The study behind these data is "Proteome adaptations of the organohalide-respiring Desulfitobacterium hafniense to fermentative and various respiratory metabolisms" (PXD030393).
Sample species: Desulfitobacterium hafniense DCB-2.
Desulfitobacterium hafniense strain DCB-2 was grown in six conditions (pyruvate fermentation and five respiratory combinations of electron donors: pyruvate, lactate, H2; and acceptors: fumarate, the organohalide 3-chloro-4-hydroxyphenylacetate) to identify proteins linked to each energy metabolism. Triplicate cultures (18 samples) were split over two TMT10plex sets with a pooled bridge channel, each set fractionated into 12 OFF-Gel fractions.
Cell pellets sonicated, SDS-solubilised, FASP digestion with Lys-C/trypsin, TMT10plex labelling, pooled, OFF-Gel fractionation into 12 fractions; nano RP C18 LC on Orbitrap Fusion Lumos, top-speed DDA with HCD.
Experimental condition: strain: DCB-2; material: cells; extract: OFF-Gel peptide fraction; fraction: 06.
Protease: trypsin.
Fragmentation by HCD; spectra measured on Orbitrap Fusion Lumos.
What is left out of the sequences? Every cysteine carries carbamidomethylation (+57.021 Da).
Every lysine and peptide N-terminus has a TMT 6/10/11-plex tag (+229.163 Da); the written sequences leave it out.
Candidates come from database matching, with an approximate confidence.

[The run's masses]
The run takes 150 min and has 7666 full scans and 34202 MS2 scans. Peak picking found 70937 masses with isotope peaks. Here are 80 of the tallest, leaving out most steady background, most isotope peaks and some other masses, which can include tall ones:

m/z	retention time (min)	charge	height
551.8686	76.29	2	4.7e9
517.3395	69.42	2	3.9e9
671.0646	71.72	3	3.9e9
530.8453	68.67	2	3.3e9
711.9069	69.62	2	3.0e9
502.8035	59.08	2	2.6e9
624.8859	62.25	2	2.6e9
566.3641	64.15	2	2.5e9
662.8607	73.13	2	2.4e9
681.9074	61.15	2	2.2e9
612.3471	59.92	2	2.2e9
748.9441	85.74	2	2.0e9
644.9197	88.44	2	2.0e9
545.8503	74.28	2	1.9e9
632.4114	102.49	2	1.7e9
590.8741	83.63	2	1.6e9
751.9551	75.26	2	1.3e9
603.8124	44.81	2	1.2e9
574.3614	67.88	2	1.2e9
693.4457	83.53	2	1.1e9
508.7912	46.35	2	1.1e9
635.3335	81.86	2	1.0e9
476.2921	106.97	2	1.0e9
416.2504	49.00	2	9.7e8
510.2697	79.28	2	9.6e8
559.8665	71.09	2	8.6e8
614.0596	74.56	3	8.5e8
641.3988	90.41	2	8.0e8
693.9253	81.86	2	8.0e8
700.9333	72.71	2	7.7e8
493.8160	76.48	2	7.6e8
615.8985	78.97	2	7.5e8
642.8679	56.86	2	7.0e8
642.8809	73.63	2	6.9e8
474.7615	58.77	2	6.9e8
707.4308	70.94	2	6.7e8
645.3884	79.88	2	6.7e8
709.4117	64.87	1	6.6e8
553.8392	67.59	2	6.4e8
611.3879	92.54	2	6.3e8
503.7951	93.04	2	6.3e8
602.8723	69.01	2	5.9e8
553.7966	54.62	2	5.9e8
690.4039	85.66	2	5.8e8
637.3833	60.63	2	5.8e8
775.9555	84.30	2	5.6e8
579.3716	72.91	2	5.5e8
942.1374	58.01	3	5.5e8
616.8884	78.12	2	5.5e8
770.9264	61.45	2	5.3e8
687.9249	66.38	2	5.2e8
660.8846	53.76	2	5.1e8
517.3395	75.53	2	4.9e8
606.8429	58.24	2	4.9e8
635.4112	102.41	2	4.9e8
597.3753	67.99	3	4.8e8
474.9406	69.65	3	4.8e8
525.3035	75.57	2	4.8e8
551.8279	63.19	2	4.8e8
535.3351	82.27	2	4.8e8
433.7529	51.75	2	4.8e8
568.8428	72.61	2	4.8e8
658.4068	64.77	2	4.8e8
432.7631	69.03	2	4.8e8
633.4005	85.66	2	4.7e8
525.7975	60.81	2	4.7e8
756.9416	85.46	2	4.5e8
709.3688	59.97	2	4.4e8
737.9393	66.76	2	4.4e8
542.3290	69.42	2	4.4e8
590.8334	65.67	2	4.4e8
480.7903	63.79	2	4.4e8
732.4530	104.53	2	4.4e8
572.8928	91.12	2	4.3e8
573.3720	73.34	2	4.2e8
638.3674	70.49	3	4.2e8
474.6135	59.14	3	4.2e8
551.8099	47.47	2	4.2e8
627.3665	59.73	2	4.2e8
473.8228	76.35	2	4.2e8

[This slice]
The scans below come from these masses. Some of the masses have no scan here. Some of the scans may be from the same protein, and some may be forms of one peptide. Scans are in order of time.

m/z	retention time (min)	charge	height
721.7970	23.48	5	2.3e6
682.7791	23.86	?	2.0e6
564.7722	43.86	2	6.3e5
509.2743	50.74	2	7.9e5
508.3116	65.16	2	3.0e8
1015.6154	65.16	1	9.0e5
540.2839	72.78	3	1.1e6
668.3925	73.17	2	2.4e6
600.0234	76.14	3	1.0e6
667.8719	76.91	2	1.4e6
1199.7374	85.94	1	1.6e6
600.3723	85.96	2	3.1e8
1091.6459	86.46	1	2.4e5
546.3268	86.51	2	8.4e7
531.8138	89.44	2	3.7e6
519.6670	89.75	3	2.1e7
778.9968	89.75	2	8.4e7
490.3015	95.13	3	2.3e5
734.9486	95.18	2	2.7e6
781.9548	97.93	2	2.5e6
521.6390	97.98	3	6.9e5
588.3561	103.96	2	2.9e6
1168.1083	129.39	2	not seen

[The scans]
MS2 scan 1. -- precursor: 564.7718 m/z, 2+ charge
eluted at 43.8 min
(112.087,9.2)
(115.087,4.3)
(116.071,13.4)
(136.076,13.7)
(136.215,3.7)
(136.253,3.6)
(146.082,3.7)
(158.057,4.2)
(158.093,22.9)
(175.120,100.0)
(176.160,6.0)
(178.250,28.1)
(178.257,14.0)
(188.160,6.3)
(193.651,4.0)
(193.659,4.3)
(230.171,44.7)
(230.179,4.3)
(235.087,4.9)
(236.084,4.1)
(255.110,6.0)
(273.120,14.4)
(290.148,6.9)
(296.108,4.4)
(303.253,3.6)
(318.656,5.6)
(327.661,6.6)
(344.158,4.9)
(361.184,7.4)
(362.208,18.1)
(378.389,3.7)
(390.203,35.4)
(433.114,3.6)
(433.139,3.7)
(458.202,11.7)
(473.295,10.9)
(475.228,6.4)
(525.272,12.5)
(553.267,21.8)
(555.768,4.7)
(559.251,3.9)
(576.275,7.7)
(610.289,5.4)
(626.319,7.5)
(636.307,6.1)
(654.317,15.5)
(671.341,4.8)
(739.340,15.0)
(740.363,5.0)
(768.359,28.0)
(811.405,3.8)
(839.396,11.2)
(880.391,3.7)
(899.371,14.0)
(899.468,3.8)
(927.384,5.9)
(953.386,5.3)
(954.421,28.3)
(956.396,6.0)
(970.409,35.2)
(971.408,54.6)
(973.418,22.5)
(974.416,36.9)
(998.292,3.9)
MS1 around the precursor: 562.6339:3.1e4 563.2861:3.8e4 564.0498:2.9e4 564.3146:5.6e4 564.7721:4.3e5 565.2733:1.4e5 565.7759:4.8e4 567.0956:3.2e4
Fragment assignments: 112.09: R-NH3 immonium | 136.08: Y immonium | 158.09: y1-NH3 | 175.12: y1 | 230.17: whole tag | 273.12: y2-NH3 | 290.15: y2 | 344.16: y3-NH3 | 361.18: y3 | 362.21: a1 | 390.20: b1 | 458.20: y4-NH3 | 475.23: y4 | 525.27: a2 | 553.27: b2 | 555.77: precursor-H2O^2+ | 559.25: y5-NH3 | 576.28: y5 | 626.32: a3 | 636.31: b3-H2O | 654.32: b3 | 739.34: y6 | 740.36: a4 | 768.36: b4 | 811.41: a5 | 839.40: b5 | 954.42: b6
Rank 1: CYTNADR (prob. 99%)

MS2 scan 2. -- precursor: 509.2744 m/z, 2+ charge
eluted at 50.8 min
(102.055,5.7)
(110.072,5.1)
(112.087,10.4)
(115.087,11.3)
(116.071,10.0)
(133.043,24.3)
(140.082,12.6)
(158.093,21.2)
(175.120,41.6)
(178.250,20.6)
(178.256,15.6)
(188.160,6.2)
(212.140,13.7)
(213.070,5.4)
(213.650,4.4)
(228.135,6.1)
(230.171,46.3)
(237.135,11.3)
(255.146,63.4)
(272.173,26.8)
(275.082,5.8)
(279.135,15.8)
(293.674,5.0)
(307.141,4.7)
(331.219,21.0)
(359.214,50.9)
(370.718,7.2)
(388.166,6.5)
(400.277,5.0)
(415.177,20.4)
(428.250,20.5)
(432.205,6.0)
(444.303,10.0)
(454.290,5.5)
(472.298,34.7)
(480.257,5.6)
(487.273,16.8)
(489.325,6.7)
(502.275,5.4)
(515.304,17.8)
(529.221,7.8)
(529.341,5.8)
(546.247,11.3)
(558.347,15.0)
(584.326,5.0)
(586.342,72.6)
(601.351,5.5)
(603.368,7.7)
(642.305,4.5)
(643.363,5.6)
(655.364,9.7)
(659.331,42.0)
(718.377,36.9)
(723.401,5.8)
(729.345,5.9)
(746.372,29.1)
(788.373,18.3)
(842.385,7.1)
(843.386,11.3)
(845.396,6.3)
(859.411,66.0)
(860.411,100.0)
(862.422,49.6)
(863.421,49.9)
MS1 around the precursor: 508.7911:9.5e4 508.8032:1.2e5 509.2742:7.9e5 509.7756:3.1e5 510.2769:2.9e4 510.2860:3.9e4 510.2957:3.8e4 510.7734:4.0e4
Fragment assignments: 112.09: R-NH3 immonium | 133.04: C(cam) immonium | 158.09: y1-NH3 | 175.12: y1 | 230.17: whole tag | 255.15: y2-NH3 | 272.17: y2 | 331.22: b1 | 415.18: y3-NH3 | 432.21: y3 | 558.35: a4 | 586.34: b4 | 718.38: a5 | 746.37: b5
Rank 1: TTGPCPR (prob. 45%)

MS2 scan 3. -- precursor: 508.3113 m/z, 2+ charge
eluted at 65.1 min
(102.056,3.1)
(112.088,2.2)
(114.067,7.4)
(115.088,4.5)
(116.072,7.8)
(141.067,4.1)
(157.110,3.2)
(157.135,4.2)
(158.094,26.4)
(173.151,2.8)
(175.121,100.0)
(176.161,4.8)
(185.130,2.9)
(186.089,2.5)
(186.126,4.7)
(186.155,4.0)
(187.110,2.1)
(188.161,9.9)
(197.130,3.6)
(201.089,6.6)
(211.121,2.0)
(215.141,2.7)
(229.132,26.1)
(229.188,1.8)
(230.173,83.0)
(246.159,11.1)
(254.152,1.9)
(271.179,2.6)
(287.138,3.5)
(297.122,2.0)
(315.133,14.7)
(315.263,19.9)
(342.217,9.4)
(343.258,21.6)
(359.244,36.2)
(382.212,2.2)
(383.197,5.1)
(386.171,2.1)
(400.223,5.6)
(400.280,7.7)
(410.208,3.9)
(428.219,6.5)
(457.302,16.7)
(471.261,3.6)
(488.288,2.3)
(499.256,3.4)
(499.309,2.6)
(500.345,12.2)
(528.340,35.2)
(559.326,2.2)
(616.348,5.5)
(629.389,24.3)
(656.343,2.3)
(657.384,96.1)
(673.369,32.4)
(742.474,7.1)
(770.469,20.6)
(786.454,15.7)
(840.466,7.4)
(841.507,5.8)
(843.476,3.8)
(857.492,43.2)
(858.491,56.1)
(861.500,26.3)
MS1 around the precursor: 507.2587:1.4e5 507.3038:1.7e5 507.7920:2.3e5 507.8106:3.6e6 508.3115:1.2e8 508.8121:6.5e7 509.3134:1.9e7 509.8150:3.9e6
Fragment assignments: 102.06: E immonium | 112.09: R-NH3 immonium | 157.11: y1-H2O | 157.14: int IA-CO | 158.09: y1-NH3 | 175.12: y1 | 185.13: int IA | 186.09: int GGA | 201.09: int AE | 229.13: y2-NH3 | 230.17: whole tag | 246.16: y2 | 315.13: int GGAE | 315.26: a1 | 342.22: y3-NH3 | 343.26: b1 | 359.24: y3 | 400.28: b2 | 457.30: b3 | 471.26: y4-NH3 | 488.29: y4 | 499.31: precursor-H2O^2+ | 500.35: a4 | 528.34: b4 | 559.33: y5 | 616.35: y6 | 629.39: a5 | 656.34: y7-NH3 | 657.38: b5 | 673.37: y7 | 742.47: a6 | 770.47: b6 | 841.51: b7
Rank 1: LGGAEIAR (prob. 99%)

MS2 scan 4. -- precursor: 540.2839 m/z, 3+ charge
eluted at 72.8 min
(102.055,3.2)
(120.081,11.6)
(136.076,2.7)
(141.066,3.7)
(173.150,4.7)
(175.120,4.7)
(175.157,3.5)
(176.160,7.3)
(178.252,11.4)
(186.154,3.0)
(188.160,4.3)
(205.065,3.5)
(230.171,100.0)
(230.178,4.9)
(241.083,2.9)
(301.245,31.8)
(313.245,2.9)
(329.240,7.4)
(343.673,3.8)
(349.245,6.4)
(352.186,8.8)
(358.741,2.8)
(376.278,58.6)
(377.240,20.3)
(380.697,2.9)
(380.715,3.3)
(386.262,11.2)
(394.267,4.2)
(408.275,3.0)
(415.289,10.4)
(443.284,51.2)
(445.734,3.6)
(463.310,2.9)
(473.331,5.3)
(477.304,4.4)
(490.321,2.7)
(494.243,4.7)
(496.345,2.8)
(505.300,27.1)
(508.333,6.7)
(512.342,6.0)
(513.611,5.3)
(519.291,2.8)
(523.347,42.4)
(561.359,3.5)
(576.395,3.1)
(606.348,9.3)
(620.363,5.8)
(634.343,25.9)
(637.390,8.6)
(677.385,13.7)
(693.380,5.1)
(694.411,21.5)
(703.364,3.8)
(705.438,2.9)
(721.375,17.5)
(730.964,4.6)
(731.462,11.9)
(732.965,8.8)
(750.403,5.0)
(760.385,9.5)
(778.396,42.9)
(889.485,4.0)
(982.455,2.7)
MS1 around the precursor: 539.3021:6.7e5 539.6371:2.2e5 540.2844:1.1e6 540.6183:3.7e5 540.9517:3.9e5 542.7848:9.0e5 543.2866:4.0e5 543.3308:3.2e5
Fragment assignments: 102.06: E immonium | 120.08: F immonium | 205.07: int GM(ox) | 230.17: whole tag | 349.25: a1 | 376.28: y1 | 377.24: b1 | 477.30: a2 | 505.30: b2 | 523.35: y2 | 606.35: a3 | 620.36: y3-NH3 | 634.34: b3 | 637.39: y3 | 677.39: y4-NH3 | 693.38: a4 | 694.41: y4 | 703.36: b4-H2O | 721.38: b4 | 750.40: a5 | 760.39: b5-H2O | 778.40: b5 | 982.46: b7
Rank 1: FQESGM(ox)GNFK (prob. 99%)

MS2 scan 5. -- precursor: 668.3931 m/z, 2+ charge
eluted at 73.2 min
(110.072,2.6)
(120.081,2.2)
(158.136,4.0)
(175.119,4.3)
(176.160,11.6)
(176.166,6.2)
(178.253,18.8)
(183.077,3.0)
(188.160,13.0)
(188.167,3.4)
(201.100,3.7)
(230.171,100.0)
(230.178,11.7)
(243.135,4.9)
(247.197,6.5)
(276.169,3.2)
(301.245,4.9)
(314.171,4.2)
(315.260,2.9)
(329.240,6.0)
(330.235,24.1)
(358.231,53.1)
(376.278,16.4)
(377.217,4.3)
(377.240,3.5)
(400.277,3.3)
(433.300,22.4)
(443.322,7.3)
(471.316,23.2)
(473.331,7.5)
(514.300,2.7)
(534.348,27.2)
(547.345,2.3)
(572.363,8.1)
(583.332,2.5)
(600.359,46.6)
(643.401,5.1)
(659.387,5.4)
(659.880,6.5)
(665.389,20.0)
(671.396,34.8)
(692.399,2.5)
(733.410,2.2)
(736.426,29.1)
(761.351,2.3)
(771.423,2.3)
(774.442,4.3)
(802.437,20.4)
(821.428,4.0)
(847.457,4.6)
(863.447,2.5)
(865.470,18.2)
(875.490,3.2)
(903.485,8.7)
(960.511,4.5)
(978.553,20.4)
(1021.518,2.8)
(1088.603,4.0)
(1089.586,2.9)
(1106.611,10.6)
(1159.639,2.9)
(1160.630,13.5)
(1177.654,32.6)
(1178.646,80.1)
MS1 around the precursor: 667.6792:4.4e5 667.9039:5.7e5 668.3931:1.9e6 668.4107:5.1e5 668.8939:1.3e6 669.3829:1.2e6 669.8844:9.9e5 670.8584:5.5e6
Fragment assignments: 230.17: whole tag | 243.14: int LE | 314.17: int LEA | 330.24: a1 | 358.23: b1 | 376.28: y1 | 433.30: y2 | 443.32: a2 | 471.32: b2 | 534.35: y3 | 572.36: a3 | 583.33: b3-NH3 | 600.36: b3 | 643.40: a4 | 659.39: precursor-H2O^2+ | 659.88: precursor-NH3^2+ | 665.39: y4 | 671.40: b4 | 736.43: y5 | 774.44: a5 | 802.44: b5 | 847.46: y6-H2O | 865.47: y6 | 875.49: a6 | 903.49: b6 | 960.51: b7 | 978.55: y7
Rank 1: QLEAMTGK (prob. 99%)

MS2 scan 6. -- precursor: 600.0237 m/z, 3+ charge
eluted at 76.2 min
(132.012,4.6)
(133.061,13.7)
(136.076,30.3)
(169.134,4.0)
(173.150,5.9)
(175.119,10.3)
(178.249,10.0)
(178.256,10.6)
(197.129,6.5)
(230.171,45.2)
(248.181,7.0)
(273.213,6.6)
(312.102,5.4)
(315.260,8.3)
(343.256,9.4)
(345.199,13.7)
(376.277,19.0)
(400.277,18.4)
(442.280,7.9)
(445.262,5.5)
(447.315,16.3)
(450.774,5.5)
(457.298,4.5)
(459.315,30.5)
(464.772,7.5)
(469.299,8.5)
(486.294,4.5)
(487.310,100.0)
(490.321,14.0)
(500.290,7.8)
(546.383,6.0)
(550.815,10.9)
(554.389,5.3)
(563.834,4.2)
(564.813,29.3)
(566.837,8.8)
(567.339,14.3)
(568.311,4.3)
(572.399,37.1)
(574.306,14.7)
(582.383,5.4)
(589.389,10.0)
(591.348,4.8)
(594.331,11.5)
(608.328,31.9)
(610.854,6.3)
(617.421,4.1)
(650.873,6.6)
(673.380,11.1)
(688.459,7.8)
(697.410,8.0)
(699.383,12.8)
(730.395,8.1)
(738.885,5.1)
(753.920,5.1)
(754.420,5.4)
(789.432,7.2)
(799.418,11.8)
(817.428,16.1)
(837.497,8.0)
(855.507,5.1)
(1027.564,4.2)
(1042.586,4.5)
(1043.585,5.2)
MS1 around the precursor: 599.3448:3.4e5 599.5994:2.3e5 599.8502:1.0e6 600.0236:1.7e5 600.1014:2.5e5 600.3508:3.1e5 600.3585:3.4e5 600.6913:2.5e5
Fragment assignments: 230.17: whole tag | 376.28: y1 | 445.26: b2 | 490.32: y2 | 574.31: b3 | 589.39: y3 | 673.38: b4 | 688.46: y4 | 730.40: b5 | 789.43: a6 | 799.42: b6-H2O | 817.43: b6
Rank 1: SQEVGSPPVVVNK (prob. 99%)

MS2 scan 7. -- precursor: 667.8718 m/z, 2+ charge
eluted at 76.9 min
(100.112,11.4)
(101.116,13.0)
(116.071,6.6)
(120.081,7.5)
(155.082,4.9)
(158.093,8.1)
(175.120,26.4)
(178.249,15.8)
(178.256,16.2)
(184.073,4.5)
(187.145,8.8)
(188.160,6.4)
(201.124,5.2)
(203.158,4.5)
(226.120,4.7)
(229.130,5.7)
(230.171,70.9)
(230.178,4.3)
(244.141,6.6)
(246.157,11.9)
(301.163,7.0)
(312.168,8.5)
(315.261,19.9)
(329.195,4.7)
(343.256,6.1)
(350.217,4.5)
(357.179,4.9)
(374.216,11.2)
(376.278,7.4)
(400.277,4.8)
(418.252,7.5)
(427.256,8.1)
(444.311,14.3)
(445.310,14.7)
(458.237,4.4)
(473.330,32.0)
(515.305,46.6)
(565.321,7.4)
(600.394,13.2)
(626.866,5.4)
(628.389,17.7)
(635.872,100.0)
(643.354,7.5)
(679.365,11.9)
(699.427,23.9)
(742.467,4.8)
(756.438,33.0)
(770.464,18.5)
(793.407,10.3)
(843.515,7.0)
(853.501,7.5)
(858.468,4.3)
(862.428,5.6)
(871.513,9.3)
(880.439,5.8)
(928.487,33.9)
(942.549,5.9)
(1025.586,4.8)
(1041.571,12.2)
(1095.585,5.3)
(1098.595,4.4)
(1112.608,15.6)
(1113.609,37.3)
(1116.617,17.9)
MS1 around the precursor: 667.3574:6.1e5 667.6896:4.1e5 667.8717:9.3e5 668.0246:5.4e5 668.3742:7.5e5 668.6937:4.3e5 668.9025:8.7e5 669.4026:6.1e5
Fragment assignments: 158.09: y1-NH3 | 175.12: y1 | 229.13: y2-NH3 | 230.17: whole tag | 246.16: y2 | 315.26: a1 | 329.20: y3-CH4SO | 343.26: b1 | 357.18: int GDIA | 400.28: b2 | 515.31: b3 | 600.39: a4 | 628.39: b4 | 635.87: precursor-CH4SO^2+ | 643.35: y7-CH4SO | 699.43: b5 | 742.47: a6 | 756.44: y8-CH4SO | 770.46: b6 | 843.52: a7 | 853.50: b7-H2O | 871.51: b7 | 928.49: y10-CH4SO | 942.55: b8 | 1025.59: b9-CH4SO
Rank 1: IGDIAATAM(ox)AR (prob. 99%)

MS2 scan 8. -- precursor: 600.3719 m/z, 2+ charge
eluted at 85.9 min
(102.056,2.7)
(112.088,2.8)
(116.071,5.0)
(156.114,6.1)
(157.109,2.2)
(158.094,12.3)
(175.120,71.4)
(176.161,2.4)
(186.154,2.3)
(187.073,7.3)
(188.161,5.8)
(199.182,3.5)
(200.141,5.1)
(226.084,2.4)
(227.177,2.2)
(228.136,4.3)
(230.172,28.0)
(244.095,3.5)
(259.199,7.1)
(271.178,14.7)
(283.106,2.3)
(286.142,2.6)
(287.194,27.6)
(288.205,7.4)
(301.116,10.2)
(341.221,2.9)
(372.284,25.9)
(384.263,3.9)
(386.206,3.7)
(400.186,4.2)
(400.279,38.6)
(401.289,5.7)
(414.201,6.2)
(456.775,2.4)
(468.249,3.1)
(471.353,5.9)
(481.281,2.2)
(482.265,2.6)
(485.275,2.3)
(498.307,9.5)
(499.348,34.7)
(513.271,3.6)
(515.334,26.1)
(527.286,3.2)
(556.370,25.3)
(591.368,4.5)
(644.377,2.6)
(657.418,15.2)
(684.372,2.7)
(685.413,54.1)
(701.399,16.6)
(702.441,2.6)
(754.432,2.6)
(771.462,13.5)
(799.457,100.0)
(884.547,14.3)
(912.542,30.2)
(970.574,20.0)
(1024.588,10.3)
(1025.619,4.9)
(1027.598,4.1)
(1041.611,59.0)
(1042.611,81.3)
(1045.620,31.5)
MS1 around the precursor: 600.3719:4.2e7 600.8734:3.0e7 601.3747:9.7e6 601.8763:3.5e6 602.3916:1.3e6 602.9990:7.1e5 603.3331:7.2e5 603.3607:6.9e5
Fragment assignments: 102.06: E immonium | 112.09: R-NH3 immonium | 157.11: y1-H2O | 158.09: y1-NH3 | 175.12: y1 | 187.07: int GE | 199.18: int LL-CO | 200.14: int NL-CO | 226.08: int EN-H2O | 227.18: int LL | 228.14: int NL | 230.17: whole tag | 244.10: int EN | 259.20: a1 | 271.18: y2-NH3 | 283.11: int GEN-H2O | 286.14: int VGE | 287.19: b1 | 288.21: y2 | 301.12: int GEN | 341.22: int NLL | 372.28: a2 | 384.26: y3-NH3 | 400.19: int VGEN | 400.28: b2 | 401.29: y3 | 414.20: int GENL | 471.35: a3 | 498.31: y4-NH3 | 499.35: b3 | 515.33: y4 | 556.37: b4 | 591.37: precursor-H2O^2+ | 644.38: y5 | 657.42: a5 | 684.37: y6-NH3 | 685.41: b5 | 701.40: y6 | 771.46: a6 | 799.46: b6 | 884.55: a7 | 912.54: b7 | 1025.62: b8
Rank 1: GIVGENLLR (prob. 99%)

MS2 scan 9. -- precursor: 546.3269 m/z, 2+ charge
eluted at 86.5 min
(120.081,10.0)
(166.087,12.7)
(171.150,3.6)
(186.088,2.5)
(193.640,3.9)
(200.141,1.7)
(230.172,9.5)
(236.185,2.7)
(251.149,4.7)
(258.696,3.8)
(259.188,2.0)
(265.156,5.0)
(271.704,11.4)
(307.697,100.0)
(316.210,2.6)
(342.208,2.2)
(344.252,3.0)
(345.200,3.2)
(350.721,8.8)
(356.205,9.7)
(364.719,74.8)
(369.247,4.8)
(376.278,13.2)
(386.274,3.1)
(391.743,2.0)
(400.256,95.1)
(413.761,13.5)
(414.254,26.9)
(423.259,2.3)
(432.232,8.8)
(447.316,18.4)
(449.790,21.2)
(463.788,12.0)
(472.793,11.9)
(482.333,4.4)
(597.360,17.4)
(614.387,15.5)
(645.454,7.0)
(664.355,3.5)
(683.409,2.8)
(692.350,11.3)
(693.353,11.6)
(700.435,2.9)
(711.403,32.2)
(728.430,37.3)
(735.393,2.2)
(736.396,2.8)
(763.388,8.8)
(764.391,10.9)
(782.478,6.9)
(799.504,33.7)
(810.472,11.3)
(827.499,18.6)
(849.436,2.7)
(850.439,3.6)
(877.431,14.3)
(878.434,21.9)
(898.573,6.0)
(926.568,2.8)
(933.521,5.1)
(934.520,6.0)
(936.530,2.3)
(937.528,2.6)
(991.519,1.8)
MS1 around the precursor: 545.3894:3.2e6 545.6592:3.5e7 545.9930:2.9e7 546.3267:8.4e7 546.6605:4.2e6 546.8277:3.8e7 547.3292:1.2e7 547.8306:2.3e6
Fragment assignments: 120.08: F immonium | 166.09: y1 | 230.17: whole tag | 265.16: y2 | 356.21: b4-NH3^2+ | 364.72: b4^2+ | 386.27: b1 | 414.25: b5^2+ | 463.79: b6^2+ | 482.33: b2-NH3 | 597.36: b3-NH3 | 614.39: b3 | 700.44: a4 | 711.40: b4-NH3 | 728.43: b4 | 799.50: a5 | 810.47: b5-NH3 | 827.50: b5 | 898.57: a6 | 926.57: b6
Rank 1: RLDNVVF (prob. 95%)

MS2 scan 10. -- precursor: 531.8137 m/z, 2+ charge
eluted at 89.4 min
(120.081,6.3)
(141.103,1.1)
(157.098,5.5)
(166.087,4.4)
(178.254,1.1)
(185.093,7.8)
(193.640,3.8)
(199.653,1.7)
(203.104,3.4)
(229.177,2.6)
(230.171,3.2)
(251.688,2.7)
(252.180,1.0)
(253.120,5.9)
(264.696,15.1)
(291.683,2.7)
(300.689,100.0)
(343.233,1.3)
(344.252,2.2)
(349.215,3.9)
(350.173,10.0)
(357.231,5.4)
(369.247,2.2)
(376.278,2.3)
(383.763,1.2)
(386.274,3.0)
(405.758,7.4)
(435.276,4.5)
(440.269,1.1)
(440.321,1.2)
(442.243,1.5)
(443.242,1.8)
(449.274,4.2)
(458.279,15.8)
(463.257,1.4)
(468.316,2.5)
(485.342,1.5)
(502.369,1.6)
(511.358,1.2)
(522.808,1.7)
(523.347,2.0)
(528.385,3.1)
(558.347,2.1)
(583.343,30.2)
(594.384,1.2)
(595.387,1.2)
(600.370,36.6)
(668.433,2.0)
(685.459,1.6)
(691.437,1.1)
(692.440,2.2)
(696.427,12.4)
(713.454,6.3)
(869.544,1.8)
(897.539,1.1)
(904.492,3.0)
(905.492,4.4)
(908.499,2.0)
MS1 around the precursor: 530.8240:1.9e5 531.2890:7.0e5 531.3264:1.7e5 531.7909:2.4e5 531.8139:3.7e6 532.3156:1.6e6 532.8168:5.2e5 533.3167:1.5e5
Fragment assignments: 120.08: F immonium | 166.09: y1 | 230.17: whole tag | 253.12: y2 | 350.17: y3 | 357.23: b4^2+ | 386.27: b1 | 405.76: b5^2+ | 440.27: b6-H2O^2+ | 449.27: b6^2+ | 463.26: y4 | 468.32: b2-NH3 | 485.34: b2 | 522.81: precursor-H2O^2+ | 583.34: b3-NH3 | 600.37: b3 | 685.46: a4 | 696.43: b4-NH3 | 713.45: b4 | 869.54: a6 | 897.54: b6
Rank 1: RVDIPSF (prob. 99%)

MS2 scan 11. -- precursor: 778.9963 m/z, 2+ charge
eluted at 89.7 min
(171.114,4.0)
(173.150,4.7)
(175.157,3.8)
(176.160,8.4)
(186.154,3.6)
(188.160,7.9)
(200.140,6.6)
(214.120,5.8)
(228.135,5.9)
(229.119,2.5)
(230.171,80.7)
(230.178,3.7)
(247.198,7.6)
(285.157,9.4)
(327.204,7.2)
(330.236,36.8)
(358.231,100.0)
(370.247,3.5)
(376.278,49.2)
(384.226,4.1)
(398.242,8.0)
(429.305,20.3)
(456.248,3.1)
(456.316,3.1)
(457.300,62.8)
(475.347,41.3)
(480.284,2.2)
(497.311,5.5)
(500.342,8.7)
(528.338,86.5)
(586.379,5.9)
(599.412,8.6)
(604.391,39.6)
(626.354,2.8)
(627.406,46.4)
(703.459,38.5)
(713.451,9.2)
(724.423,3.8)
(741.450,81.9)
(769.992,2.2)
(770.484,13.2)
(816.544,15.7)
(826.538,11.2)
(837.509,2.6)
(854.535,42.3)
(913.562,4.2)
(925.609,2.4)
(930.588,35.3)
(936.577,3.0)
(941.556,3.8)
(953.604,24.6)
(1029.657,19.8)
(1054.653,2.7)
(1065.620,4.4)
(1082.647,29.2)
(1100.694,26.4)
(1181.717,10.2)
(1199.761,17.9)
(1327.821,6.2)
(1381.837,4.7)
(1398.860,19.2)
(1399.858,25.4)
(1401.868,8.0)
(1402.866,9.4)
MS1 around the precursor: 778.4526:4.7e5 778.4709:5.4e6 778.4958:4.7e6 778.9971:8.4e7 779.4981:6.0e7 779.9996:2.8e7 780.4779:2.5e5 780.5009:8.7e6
Fragment assignments: 171.11: int VA | 200.14: int NI-CO | 214.12: int VN | 228.14: int NI | 229.12: int VE | 230.17: whole tag | 285.16: int AVN | 327.20: int VNI | 330.24: a1 | 358.23: b1 | 376.28: y1 | 384.23: int VAVN | 398.24: int AVNI | 429.31: a2 | 456.25: int NIVE | 457.30: b2 | 475.35: y2 | 500.34: a3 | 528.34: b3 | 586.38: y3-H2O | 599.41: a4 | 604.39: y3 | 627.41: b4 | 703.46: y4 | 713.45: a5 | 724.42: b5-NH3 | 741.45: b5 | 769.99: precursor-H2O^2+ | 770.48: precursor-NH3^2+ | 816.54: y5 | 826.54: a6 | 837.51: b6-NH3 | 854.54: b6 | 913.56: y6-NH3 | 925.61: a7 | 930.59: y6 | 936.58: b7-NH3 | 953.60: b7 | 1029.66: y7 | 1054.65: a8 | 1065.62: b8-NH3 | 1082.65: b8 | 1100.69: y8 | 1181.72: b9 | 1199.76: y9
Rank 1: QVAVNIVEVK (prob. 99%)

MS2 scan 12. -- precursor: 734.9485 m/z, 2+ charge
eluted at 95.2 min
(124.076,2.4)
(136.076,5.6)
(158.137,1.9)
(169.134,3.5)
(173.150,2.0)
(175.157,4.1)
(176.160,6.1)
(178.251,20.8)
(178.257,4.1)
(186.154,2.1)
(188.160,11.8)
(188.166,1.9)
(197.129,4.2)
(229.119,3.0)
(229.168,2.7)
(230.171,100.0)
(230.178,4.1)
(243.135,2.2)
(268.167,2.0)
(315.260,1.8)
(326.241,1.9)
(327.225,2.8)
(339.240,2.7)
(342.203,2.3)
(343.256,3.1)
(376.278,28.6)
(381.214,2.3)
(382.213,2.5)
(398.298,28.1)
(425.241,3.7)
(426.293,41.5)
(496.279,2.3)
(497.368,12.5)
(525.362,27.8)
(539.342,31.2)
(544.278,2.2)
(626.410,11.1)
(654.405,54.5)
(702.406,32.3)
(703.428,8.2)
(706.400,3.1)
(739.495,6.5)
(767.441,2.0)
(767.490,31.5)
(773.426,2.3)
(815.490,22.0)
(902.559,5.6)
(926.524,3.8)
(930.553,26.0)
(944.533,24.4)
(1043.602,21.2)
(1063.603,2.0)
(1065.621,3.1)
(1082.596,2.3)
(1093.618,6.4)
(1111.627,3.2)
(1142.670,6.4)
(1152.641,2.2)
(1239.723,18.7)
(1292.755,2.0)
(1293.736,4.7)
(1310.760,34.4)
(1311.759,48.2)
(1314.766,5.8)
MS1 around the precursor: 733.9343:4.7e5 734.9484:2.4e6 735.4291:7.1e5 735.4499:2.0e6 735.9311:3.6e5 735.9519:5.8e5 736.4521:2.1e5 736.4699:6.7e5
Fragment assignments: 136.08: Y immonium | 229.12: int VE | 230.17: whole tag | 243.14: int EL | 327.23: b1 | 342.20: int VEL | 376.28: y1 | 398.30: a2 | 426.29: b2 | 497.37: a3 | 525.36: b3 | 539.34: y2 | 626.41: a4 | 654.41: b4 | 702.41: y3 | 739.50: a5 | 767.49: b5 | 815.49: y4 | 902.56: a6 | 926.52: y5-H2O | 930.55: b6 | 944.53: y5 | 1043.60: y6 | 1065.62: a7 | 1093.62: b7 | 1142.67: y7
Rank 1: PVVELYYK (prob. 99%)

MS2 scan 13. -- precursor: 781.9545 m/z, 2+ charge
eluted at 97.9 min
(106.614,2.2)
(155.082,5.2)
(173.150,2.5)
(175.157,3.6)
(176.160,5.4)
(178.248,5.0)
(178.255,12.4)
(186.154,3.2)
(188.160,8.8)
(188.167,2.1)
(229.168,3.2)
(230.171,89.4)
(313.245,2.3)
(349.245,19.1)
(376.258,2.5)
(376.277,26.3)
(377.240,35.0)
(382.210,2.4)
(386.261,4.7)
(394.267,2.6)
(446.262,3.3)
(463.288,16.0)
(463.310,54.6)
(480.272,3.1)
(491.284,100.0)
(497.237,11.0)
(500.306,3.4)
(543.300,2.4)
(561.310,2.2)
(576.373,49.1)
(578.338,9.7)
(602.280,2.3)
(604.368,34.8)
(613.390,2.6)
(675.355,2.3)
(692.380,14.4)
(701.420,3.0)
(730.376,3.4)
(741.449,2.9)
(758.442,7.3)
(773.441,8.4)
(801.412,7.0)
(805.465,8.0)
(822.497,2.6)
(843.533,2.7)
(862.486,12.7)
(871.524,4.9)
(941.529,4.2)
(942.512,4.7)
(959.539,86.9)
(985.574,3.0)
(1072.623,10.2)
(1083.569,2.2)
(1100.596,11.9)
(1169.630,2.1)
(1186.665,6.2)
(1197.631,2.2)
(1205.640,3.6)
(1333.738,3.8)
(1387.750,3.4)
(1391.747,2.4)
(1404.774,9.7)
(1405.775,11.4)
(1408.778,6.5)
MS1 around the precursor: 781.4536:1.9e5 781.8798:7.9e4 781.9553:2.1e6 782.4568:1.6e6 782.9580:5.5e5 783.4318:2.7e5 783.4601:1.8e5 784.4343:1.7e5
Fragment assignments: 155.08: int PG | 230.17: whole tag | 349.25: a1 | 376.28: y1 | 377.24: b1 | 382.21: int NLPG | 463.29: a2 | 463.31: y2 | 480.27: y7^2+ | 491.28: b2 | 497.24: int PGLND | 561.31: y3-NH3 | 576.37: a3 | 578.34: y3 | 604.37: b3 | 675.36: y4-NH3 | 692.38: y4 | 701.42: b4 | 758.44: b5 | 773.44: precursor-NH3^2+ | 805.47: y5 | 843.53: a6 | 862.49: y6 | 871.52: b6 | 941.53: y7-H2O | 942.51: y7-NH3 | 959.54: y7 | 985.57: b7 | 1072.62: y8 | 1083.57: b8-NH3 | 1100.60: b8 | 1186.67: y9
Rank 1: FNLPGLNDSK (prob. 99%)

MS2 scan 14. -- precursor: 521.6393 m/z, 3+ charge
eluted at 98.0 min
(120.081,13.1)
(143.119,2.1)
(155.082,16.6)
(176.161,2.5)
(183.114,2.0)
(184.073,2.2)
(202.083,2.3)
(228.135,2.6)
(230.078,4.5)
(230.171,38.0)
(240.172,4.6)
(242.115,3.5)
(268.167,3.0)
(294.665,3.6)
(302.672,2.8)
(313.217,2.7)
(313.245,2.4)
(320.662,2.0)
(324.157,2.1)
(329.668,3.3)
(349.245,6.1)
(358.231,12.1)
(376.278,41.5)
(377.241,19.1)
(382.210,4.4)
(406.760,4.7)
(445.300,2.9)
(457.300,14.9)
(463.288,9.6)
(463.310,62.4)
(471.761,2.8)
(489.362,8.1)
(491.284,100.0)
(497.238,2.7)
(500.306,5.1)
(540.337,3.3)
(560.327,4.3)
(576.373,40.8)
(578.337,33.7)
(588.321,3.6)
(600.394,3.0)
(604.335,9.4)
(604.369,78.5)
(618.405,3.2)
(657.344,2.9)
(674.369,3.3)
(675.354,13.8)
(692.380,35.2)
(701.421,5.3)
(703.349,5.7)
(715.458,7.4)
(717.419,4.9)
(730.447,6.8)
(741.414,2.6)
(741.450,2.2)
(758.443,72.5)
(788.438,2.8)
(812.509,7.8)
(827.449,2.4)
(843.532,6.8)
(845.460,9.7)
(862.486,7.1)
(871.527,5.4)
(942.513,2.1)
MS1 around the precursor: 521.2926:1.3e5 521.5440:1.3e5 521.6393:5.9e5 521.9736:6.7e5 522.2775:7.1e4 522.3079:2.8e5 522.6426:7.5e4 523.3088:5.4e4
The same neutral mass as scan 13, in a different charge state and at about the same time. The peaks in common include scan 13's b4, b5, b6, y1, y2, y3, y4 and y6.
Fragment assignments: 120.08: F immonium | 155.08: int PG | 202.08: int ND-CO | 228.14: int NL | 230.08: int ND | 230.17: whole tag | 268.17: int LPG | 349.25: a1 | 376.28: y1 | 377.24: b1 | 382.21: int NLPG | 445.30: y2-H2O | 463.29: a2 | 463.31: y2 | 471.76: y7-NH3^2+ | 491.28: b2 | 497.24: int PGLND | 560.33: y3-H2O | 576.37: a3 | 578.34: y3 | 604.37: b3 | 674.37: y4-H2O | 675.35: y4-NH3 | 692.38: y4 | 701.42: b4 | 730.45: a5 | 741.41: b5-NH3 | 758.44: b5 | 788.44: y5-NH3 | 843.53: a6 | 845.46: y6-NH3 | 862.49: y6 | 871.53: b6 | 942.51: y7-NH3
Rank 1: FNLPGLNDSK (prob. 99%)

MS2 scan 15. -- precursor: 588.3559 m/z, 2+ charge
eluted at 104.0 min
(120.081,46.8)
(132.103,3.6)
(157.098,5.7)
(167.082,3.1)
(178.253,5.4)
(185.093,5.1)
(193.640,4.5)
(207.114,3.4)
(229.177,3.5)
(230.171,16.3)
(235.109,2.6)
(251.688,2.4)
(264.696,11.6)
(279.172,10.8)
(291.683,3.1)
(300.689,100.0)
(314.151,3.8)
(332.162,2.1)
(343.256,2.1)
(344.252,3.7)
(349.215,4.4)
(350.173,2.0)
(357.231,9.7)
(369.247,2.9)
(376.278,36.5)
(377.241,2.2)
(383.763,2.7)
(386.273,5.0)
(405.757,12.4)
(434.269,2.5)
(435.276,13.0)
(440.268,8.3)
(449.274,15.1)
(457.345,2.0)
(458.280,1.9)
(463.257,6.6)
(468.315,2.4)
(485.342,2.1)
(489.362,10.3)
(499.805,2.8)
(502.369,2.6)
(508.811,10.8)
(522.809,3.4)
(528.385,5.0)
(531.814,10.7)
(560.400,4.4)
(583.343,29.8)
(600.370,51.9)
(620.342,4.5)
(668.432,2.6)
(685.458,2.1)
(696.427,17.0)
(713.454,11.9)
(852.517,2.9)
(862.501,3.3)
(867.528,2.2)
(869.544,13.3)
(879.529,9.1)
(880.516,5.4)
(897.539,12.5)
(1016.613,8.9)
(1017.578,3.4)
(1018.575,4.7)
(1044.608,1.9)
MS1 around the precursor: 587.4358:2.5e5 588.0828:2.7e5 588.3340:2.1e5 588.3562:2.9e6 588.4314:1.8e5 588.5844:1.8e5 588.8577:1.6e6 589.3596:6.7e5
Compared with scan 10, the neutral mass is about 113.08 Da heavier. The peaks in common include that scan's b1, b2, b3, b4, b4^2+, b5^2+, b6 and b6^2+. Shifted by that mass: scan 10's y1 to 279.17 (y2 here), y3 to 463.26 (y4 here).
Fragment assignments: 120.08: F immonium | 132.10: y1 | 157.10: int PS-CO | 167.08: int PS-H2O | 185.09: int PS | 207.11: int SF-CO | 230.17: whole tag | 235.11: int SF | 279.17: y2 | 314.15: int PSF-H2O | 332.16: int PSF | 357.23: b4^2+ | 386.27: b1 | 405.76: b5^2+ | 440.27: b6-H2O^2+ | 449.27: b6^2+ | 457.35: a2 | 463.26: y4 | 468.32: b2-NH3 | 485.34: b2 | 522.81: b7^2+ | 583.34: b3-NH3 | 600.37: b3 | 685.46: a4 | 696.43: b4-NH3 | 713.45: b4 | 869.54: a6 | 879.53: b6-H2O | 880.52: b6-NH3 | 897.54: b6 | 1016.61: a7 | 1044.61: b7
Rank 1: RVDIPSFL (prob. 99%)

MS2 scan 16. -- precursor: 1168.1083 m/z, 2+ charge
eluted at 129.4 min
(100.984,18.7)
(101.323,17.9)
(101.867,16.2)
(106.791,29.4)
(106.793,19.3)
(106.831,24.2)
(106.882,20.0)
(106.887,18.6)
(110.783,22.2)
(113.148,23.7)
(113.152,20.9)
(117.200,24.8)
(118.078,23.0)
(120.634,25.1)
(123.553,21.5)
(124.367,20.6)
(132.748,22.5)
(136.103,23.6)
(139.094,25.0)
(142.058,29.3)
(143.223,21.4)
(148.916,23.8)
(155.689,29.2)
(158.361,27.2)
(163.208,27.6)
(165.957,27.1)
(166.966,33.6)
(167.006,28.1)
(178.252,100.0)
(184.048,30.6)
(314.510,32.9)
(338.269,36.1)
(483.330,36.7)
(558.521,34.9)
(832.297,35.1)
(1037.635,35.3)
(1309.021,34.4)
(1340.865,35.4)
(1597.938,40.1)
Fragment assignments: no ion series assigned
Rank 1: not identified

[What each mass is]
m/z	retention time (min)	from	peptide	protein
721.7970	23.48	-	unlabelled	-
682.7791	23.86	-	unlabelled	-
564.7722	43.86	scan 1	CYTNADR	Uncharacterized protein (B8G070)
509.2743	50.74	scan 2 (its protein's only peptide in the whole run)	TTGPCPR (only a guess)	Uncharacterized protein (B8FVW1), if the peptide is right (rests on one peptide)
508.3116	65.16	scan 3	LGGAEIAR	rpsC
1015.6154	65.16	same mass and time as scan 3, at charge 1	LGGAEIAR	rpsC
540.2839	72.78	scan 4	FQESGM(ox)GNFK	Uncharacterized protein (B8G070)
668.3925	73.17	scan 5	QLEAMTGK	rpsC
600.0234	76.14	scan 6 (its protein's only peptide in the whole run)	SQEVGSPPVVVNK	Phosphonate ABC transporter, periplasmic phosphonate-binding protein (B8G135) (rests on one peptide)
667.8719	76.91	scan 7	IGDIAATAM(ox)AR	Ketose-bisphosphate aldolase (B8FVE2)
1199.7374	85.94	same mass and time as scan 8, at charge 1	GIVGENLLR	rpsD
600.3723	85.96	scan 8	GIVGENLLR	rpsD
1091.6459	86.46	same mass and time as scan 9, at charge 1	RLDNVVF	rpsD
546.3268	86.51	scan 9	RLDNVVF	rpsD
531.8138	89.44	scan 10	RVDIPSF	rpsD
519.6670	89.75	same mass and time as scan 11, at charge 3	QVAVNIVEVK	rpsC
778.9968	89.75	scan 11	QVAVNIVEVK	rpsC
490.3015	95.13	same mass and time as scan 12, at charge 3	PVVELYYK	purC
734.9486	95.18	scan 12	PVVELYYK	purC
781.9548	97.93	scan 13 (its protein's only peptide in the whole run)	FNLPGLNDSK	rnhB (rests on one peptide)
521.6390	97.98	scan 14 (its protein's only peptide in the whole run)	FNLPGLNDSK	rnhB (rests on one peptide)
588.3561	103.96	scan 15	RVDIPSFL	rpsD
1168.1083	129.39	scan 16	unlabelled	-

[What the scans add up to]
- Scans 1 and 4: 2 peptides of Uncharacterized protein (Dhaf_3108, B8G070). These scans cover residues 21-27 and 128-137 of its 175 residues.
- Scans 3, 5 and 11: 3 peptides of Small ribosomal subunit protein uS3 (rpsC, B8G1X2). These scans cover residues 89-106 and 156-163 of its 219 residues.
- Scans 8, 9, 10 and 15: 4 peptides of Small ribosomal subunit protein uS4 (rpsD, B8G1Z3). These scans cover residues 87-95, 100-106 and 132-139 of its 208 residues.